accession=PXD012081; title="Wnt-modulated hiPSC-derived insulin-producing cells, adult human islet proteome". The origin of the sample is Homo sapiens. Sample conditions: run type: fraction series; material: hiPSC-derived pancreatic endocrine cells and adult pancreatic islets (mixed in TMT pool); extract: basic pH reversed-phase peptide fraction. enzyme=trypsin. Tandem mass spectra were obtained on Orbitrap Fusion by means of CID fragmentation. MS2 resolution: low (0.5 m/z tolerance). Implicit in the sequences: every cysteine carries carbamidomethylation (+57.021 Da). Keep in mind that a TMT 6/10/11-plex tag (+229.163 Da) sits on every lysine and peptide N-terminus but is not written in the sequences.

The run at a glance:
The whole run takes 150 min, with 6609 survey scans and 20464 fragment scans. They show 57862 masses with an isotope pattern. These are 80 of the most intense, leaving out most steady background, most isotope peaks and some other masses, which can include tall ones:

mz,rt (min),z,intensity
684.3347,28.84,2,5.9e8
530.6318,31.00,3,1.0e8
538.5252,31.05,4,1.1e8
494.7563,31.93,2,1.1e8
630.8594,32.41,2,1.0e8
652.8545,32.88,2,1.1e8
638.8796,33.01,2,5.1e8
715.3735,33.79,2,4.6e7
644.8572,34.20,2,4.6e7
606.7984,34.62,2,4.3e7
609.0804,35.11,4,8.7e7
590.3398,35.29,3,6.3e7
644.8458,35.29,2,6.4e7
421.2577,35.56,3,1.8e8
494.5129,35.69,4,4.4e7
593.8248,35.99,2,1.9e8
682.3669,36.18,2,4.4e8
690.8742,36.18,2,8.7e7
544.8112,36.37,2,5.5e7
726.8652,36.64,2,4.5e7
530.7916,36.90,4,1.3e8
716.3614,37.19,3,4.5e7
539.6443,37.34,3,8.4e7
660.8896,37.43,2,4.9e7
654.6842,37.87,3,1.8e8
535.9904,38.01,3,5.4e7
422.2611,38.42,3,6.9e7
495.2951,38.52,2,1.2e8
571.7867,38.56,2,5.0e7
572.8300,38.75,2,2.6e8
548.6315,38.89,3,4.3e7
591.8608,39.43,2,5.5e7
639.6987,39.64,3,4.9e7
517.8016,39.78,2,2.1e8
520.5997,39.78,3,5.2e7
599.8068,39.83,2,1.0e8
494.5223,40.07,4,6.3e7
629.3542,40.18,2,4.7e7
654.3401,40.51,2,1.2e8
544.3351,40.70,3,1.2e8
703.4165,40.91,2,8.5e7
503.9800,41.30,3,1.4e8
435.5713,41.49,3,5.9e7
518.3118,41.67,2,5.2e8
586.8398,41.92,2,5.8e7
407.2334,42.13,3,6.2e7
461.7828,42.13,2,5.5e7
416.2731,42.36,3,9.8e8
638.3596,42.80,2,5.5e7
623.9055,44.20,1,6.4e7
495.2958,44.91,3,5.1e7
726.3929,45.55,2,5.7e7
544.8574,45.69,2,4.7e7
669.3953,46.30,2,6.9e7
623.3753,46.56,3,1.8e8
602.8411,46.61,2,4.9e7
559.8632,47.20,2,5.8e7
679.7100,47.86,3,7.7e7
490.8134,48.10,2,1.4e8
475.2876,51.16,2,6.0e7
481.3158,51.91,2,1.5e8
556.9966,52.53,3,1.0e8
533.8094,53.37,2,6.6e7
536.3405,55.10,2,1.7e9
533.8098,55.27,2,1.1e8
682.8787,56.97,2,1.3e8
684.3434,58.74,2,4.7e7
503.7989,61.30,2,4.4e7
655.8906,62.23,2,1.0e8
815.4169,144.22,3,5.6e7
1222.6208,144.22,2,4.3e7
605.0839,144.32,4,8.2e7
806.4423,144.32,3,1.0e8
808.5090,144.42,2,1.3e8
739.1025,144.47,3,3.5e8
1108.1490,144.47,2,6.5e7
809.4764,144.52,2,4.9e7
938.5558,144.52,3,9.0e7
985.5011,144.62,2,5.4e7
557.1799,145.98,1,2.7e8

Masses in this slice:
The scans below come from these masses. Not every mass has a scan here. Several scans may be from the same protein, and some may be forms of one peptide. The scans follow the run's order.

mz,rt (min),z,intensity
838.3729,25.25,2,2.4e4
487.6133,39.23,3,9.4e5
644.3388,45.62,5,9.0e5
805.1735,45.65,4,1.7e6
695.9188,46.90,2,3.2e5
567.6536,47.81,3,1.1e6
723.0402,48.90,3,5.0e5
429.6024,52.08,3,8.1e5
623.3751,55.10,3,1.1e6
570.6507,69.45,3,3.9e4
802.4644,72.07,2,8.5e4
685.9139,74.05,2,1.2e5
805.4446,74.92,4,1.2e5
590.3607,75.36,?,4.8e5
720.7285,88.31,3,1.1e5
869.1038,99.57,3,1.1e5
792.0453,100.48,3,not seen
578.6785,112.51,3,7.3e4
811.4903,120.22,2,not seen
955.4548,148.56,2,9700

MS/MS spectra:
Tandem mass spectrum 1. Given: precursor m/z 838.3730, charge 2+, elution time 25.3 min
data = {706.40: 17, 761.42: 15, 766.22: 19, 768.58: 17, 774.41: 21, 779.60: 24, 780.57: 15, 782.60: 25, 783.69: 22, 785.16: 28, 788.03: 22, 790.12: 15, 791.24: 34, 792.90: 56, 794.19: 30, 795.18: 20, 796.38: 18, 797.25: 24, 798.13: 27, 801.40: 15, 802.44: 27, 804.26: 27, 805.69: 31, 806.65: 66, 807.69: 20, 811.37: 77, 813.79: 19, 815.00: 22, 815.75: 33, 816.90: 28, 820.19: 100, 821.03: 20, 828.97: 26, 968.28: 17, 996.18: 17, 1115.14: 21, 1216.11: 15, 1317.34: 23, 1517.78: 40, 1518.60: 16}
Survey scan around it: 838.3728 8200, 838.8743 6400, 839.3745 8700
Top hit: ETTFSSNCAGCGR
How sure: highly likely
Source protein: Actin-binding LIM protein 1 (ABLIM1, O14639)
Peak annotations:
794.19	y7
1317.34	y12
1115.14	y10
996.18	b7
968.28	y9
1216.11	y11

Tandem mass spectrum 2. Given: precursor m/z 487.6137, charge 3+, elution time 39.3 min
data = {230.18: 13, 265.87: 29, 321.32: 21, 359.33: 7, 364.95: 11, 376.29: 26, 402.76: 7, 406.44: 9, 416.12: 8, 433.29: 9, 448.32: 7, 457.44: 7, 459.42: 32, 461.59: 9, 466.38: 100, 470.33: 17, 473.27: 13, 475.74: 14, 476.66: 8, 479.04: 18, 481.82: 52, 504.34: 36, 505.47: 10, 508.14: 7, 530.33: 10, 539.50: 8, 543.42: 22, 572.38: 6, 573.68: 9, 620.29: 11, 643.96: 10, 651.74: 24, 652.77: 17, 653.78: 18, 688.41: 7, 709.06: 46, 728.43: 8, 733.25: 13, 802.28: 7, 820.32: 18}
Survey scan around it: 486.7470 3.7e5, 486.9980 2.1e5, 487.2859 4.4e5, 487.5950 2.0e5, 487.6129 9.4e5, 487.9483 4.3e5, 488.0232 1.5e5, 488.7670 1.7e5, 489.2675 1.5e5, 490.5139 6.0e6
Top hit: ENFLSHQK
How sure: almost certain
Source protein: Zinc finger protein 260 (ZNF260, Q3ZCT1)
Peak annotations:
481.82	precursor-18^3
504.34	y2
376.29	y1
543.42	b7^2
321.32	y3^2
820.32	b5
470.33	b6-18^2
473.27	b2
733.25	b4
364.95	y4^2
620.29	b3
505.47	y2 M+1
728.43	y4

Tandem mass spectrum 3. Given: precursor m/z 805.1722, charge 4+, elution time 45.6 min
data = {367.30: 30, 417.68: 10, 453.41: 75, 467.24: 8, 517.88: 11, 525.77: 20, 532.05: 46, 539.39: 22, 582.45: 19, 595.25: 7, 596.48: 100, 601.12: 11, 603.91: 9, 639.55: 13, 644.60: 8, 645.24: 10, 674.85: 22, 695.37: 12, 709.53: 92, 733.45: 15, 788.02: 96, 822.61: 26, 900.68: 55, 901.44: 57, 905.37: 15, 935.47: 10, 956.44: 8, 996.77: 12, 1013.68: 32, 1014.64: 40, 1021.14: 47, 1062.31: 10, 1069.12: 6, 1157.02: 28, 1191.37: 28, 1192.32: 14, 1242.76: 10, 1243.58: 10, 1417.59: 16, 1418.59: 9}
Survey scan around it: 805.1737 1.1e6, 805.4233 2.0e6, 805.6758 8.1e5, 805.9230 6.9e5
Top hit: KSCVEEPEPEPEAAEGDGDKK
How sure: almost certain
Source protein: Hepatoma-derived growth factor (HDGF, P51858)
Peak annotations:
596.48	b6^2
788.02	y11^2
709.53	b8^2
453.41	y4^2
901.44	y13^2
532.05	b5^2
1013.68	y15^2
367.30	y2^2
1157.02	b17^2
1191.37	b6
822.61	b10^2
674.85	y9^2
539.39	y6^2
525.77	y11^3
1417.59	b8
733.45	y2
905.37	y4
1192.32	b6 M+1
639.55	y8^2
601.12	y13^3
1242.76	b19^2
417.68	b3^2
935.47	b12^2
645.24	b7^2
603.91	y7^2
1418.59	b8 M+1
467.24	b4^2
956.44	y14-18^2

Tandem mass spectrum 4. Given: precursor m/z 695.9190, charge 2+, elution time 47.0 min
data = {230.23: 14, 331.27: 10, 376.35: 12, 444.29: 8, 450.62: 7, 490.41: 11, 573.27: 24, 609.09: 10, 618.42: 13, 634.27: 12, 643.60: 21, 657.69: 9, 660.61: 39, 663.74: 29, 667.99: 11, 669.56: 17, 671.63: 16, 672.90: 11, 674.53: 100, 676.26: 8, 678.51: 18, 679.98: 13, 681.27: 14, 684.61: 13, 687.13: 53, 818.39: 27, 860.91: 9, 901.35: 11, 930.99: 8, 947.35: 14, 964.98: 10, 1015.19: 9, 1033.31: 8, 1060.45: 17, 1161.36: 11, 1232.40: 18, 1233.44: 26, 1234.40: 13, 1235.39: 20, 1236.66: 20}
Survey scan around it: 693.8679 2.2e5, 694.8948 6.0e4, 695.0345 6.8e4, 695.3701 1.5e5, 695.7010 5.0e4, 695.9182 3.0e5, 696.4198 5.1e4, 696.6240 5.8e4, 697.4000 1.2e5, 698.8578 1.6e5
Top hit: TIESLQNK
How sure: almost certain
Source protein: Serine/threonine-protein kinase SIK2 (SIK2, Q9H0K1)
Peak annotations:
687.13	precursor-18^2
660.61	b4
818.39	y5
573.27	b3
1060.45	y7
947.35	y6
618.42	y3
376.35	y1
490.41	y2
901.35	b6
331.27	b1
444.29	b2

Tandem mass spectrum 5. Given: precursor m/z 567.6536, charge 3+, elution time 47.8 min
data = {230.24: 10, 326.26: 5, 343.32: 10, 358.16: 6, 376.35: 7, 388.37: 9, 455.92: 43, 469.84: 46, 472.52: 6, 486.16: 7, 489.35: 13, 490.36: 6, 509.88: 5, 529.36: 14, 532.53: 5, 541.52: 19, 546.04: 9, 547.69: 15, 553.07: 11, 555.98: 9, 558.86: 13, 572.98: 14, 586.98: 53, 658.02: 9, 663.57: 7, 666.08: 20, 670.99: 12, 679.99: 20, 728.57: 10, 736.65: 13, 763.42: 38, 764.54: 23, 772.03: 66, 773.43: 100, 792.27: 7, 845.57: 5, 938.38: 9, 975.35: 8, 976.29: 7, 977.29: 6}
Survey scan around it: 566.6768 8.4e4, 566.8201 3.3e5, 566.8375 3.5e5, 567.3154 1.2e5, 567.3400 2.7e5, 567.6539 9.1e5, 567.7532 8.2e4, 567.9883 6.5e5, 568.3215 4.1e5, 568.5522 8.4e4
Top hit: MKGYPHWPAR
How sure: almost certain
Source protein: Hepatoma-derived growth factor (HDGF, P51858) (or a close relative)
Peak annotations:
586.98	b6^2
469.84	b4^2
763.42	y6
764.54	y6 M+1
679.99	b7^2
529.36	y4
670.99	y9^2 or b7-18^2
343.32	y3
728.57	b8^2
938.38	b4
388.37	b3^2
486.16	b8^3
326.26	y3-17

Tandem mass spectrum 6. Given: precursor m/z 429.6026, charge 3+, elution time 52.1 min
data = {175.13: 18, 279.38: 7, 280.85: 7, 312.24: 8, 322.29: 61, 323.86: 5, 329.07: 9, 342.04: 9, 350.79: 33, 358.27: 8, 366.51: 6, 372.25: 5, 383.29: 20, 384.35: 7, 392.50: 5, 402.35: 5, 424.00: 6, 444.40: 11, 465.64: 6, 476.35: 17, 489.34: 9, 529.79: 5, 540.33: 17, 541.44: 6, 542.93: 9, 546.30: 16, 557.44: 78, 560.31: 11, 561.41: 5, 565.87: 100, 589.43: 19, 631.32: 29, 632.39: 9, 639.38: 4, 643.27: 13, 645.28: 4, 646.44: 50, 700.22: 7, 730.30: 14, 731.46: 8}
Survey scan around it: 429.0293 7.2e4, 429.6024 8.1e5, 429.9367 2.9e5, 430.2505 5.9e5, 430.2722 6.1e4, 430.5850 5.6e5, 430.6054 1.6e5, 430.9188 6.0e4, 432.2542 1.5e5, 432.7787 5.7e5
Top hit: QMAAVLLRR
How sure: almost certain
Source protein: Importin-5 (IPO5, O00410)
Peak annotations:
557.44	y4
631.32	b4
175.13	y1
730.30	b5
560.31	b3
444.40	y3
632.39	b4 M+1
329.07	y5^2
489.34	b2
358.27	b1
731.46	b5 M+1
279.38	y4^2
561.41	b3 M+1

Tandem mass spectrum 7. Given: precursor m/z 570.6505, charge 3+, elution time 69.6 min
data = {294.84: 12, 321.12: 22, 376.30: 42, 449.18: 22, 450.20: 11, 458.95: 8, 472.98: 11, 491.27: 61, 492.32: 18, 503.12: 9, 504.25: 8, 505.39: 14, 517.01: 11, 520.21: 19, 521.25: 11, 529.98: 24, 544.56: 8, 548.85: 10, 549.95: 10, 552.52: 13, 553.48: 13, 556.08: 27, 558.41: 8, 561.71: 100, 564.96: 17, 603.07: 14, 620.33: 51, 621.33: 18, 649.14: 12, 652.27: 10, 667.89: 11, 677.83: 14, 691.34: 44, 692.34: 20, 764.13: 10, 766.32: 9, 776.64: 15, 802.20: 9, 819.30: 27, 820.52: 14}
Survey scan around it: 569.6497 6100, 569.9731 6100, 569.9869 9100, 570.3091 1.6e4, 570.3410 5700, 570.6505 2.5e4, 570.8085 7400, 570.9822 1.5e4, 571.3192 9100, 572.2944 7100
Top hit: RSDVAWNFEK
How sure: almost certain
Source protein: Glutathione peroxidase 2 (GPX2, P18283)
Peak annotations:
561.71	y7^2
376.30	y1
529.98	b7^2
564.96	precursor-18^3
505.39	y2
294.84	b3^2
667.89	b9^2
472.98	b6^2
652.27	y3
766.32	y4

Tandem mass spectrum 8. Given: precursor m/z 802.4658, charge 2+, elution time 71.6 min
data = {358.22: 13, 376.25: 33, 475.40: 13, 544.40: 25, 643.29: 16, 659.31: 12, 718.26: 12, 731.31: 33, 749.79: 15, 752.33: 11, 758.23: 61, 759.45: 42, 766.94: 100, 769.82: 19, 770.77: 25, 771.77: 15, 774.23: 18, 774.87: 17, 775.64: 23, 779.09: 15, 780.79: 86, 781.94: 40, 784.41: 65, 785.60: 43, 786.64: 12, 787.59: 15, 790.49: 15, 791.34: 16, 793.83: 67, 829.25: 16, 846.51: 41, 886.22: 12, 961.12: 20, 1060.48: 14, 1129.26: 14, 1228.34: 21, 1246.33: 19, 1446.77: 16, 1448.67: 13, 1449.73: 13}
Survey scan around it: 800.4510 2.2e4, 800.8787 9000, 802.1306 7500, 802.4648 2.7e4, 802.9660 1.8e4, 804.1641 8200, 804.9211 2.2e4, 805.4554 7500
Top hit: QWVDQSGVVK
How sure: almost certain
Source protein: Transcription initiation factor TFIID subunit 2 (TAF2, Q6P1X5)
Peak annotations:
793.83	precursor-18^2
758.23	b4
846.51	y6
376.25	y1
544.40	b2
1228.34	b9
643.29	b3
1060.48	y8
1129.26	b8
475.40	y2
358.22	b1 or y1-18
718.26	y5
886.22	b5

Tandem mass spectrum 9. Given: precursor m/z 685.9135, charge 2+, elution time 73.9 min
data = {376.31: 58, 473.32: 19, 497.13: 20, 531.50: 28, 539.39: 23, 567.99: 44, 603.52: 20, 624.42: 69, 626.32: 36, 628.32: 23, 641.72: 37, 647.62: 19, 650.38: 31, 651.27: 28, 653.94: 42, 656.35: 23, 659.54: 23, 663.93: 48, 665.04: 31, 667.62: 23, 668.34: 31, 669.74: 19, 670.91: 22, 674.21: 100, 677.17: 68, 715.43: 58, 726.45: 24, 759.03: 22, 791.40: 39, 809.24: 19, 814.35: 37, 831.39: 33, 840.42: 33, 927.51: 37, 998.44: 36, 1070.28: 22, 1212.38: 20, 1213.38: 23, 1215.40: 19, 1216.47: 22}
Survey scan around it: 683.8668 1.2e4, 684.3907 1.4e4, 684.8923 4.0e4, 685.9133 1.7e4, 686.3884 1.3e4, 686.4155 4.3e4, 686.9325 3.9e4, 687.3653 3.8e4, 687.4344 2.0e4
Top hit: ATQ[Deamidated]ALVLAPTR
How sure: highly likely
Source protein: Eukaryotic initiation factor 4A-I (EIF4A1, P60842)
Peak annotations:
677.17	precursor-18^2
715.43	b5
814.35	b6
927.51	b7
998.44	b8
840.42	y8
656.35	y6

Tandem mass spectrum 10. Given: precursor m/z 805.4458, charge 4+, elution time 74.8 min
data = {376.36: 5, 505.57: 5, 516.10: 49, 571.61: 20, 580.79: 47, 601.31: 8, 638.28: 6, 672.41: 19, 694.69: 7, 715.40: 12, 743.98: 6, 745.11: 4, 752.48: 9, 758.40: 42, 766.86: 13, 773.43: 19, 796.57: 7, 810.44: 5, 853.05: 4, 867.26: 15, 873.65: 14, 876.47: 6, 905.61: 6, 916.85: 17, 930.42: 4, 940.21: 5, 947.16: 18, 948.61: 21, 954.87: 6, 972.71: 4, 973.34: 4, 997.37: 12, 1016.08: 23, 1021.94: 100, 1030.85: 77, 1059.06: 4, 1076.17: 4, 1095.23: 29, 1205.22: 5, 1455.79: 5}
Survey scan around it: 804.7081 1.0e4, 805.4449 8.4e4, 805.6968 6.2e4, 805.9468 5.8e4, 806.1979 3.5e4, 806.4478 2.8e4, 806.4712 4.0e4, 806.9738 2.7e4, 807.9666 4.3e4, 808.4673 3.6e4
Top hit: GNAEGSSDEEGKLVIDEPAKEK
How sure: almost certain
Source protein: Hepatoma-derived growth factor (HDGF, P51858)
Peak annotations:
1021.94	b16-18^2 or b16-17^2
1030.85	y5 or b16^2
516.10	y5^2
580.79	y6^2
758.40	y14^3
1095.23	b17^2
948.61	b21^3
672.41	y12^3
947.16	b8
916.85	b14^2 or y19^3
867.26	b13^2
873.65	y18^3
715.40	y13^3
752.48	y14-18^3 or y14-17^3
601.31	b4
796.57	y15^3
694.69	y8^2
743.98	y9^2
905.61	b20^3
940.21	y20^3
376.36	y1
810.44	b12^2
973.34	b15^2
930.42	b8-17

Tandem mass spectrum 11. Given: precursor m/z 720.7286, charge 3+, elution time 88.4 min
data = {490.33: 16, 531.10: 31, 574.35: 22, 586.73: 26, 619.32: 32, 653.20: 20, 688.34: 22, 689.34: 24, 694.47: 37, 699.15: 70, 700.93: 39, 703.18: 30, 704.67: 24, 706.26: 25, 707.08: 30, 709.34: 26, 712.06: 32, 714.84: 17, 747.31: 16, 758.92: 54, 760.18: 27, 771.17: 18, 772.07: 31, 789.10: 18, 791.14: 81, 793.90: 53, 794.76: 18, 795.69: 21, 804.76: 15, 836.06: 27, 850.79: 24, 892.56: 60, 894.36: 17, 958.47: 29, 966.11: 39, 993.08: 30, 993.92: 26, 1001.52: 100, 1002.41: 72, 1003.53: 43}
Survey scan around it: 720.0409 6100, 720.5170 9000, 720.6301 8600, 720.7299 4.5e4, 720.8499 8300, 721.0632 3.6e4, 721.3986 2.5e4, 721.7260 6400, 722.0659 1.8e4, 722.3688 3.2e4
Top hit: FLEQQNAALRGELSQAR
How sure: almost certain
Source protein: Peripherin (PRPH, P41219)
Peak annotations:
892.56	y16^2
793.90	b12^2
700.93	b10^2
619.32	b3
703.18	y6
836.06	y15^2
760.18	y7
586.73	y11^2
850.79	b13^2
574.35	y5
771.17	y14^2
714.84	precursor-18^3
894.36	b14^2
490.33	b2
747.31	b4

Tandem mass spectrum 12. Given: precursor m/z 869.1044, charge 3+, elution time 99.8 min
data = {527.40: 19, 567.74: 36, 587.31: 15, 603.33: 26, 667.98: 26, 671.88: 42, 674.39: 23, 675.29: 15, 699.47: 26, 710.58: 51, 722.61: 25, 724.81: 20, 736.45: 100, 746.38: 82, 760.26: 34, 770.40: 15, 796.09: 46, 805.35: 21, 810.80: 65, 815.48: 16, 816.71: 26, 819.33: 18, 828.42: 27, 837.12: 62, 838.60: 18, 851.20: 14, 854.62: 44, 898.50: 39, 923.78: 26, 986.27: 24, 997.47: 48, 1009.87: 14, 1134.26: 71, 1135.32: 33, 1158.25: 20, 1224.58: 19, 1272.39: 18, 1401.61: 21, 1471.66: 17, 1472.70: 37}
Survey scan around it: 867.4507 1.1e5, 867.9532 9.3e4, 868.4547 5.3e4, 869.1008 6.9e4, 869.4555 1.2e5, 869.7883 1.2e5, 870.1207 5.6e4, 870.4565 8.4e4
Top hit: ERPQLAECEEPSIYSPAFPR
How sure: highly likely
Source protein: Membrane-associated phosphatidylinositol transfer protein 1 (PITPNM1, O00562)
Peak annotations:
736.45	b10^2
1134.26	y10
837.12	y7
997.47	y17^2
671.88	b9^2
567.74	y10^2
1135.32	y10 M+1
828.42	b12^2
1158.25	b18-18^2
527.40	b7^2
819.33	b12-18^2 or y7-18
1471.66	b10
587.31	y5
1009.87	b15^2

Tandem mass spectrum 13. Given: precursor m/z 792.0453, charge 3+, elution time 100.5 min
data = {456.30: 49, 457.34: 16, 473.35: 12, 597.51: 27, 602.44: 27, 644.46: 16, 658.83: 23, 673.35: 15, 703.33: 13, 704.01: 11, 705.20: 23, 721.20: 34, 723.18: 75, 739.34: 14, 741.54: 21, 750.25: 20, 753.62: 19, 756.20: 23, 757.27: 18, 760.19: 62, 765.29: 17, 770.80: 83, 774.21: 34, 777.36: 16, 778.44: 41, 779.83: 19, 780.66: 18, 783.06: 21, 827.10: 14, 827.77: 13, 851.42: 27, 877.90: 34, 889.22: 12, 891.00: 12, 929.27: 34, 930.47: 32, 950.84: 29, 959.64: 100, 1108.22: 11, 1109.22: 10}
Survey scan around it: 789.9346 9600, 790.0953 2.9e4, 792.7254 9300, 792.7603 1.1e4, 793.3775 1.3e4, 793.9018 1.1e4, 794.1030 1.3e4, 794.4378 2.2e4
Top hit: no peptide assigned

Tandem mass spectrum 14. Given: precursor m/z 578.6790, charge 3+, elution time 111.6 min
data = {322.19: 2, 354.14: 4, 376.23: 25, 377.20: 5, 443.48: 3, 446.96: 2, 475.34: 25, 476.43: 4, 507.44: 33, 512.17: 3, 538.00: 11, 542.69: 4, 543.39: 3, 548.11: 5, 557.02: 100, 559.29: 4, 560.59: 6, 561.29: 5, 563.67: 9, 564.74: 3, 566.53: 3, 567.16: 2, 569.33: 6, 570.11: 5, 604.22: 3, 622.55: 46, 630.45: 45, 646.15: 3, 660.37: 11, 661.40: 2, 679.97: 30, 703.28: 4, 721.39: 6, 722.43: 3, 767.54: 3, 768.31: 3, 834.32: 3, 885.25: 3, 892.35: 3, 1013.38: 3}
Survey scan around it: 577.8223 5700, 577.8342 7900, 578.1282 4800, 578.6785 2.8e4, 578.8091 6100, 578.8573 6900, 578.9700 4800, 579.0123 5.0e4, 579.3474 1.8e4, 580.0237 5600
Top hit: DTITPQQVFVK
How sure: almost certain
Source protein: Protein PALS2 (PALS2, Q9NZW5)
Peak annotations:
557.02	b8^2
622.55	y3
630.45	b9^2
507.44	b7^2
679.97	b10^2
376.23	y1
475.34	y2
660.37	b4
538.00	y7^2
721.39	y4
377.20	y1 M+1
559.29	b3
476.43	y2 M+1
722.43	y4 M+1
661.40	b4 M+1

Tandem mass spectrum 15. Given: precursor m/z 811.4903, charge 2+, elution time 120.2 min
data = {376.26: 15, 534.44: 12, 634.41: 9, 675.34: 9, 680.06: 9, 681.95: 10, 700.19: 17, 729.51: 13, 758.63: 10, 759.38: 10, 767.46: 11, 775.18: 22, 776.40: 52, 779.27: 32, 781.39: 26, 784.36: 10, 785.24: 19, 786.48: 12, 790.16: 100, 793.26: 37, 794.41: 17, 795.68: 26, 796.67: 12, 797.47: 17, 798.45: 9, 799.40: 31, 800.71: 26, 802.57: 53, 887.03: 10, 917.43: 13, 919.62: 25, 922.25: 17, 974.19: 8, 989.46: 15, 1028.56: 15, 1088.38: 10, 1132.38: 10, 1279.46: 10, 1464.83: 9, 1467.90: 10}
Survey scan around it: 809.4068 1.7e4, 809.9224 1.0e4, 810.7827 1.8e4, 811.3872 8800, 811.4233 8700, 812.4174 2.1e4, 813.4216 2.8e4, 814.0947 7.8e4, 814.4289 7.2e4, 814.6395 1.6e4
Top hit: LFGSAANVVSAK
How sure: almost certain
Source protein: E3 SUMO-protein ligase ZBED1 (ZBED1, O96006)
Peak annotations:
802.57	precursor-18^2
776.40	b6
989.46	b8
376.26	y1
917.43	y7
534.44	y3
1132.38	y10
1088.38	b9
1279.46	y11
634.41	b4

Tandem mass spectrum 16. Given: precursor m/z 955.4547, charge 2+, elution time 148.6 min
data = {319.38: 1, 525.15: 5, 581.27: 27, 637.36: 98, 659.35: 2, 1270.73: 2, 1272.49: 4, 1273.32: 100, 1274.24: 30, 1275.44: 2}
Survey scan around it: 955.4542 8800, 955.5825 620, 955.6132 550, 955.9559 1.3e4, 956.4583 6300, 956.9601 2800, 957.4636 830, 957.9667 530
Top hit: no confident match

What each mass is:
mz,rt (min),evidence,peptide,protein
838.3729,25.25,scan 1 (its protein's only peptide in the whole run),ETTFSSNCAGCGR,ABLIM1 (rests on one peptide)
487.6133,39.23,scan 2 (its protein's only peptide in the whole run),ENFLSHQK,ZNF260 (rests on one peptide)
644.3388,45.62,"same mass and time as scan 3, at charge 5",KSCVEEPEPEPEAAEGDGDKK,HDGF
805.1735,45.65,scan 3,KSCVEEPEPEPEAAEGDGDKK,HDGF
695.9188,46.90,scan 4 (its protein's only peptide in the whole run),TIESLQNK,SIK2 (rests on one peptide)
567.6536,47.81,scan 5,MKGYPHWPAR,HDGF (or a close relative)
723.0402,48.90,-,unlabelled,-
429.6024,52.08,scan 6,QMAAVLLRR,IPO5
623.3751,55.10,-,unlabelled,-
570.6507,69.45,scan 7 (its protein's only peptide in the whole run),RSDVAWNFEK,GPX2 (rests on one peptide)
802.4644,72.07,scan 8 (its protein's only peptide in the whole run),QWVDQSGVVK,TAF2 (rests on one peptide)
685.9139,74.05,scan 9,ATQ[Deamidated]ALVLAPTR,EIF4A1
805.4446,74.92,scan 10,GNAEGSSDEEGKLVIDEPAKEK,HDGF
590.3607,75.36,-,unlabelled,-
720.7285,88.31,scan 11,FLEQQNAALRGELSQAR,PRPH
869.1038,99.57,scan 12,ERPQLAECEEPSIYSPAFPR,PITPNM1
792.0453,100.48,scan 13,unlabelled,-
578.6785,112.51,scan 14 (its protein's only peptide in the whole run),DTITPQQVFVK,PALS2 (rests on one peptide)
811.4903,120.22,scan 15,LFGSAANVVSAK,ZBED1
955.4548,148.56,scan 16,unlabelled,-

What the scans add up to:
- Scans 3, 5 and 10: 3 peptides of Hepatoma-derived growth factor (HDGF, P51858). These scans cover residues 20-29 and 106-148 of its 240 residues. 1 of the peptides could also come from a close relative.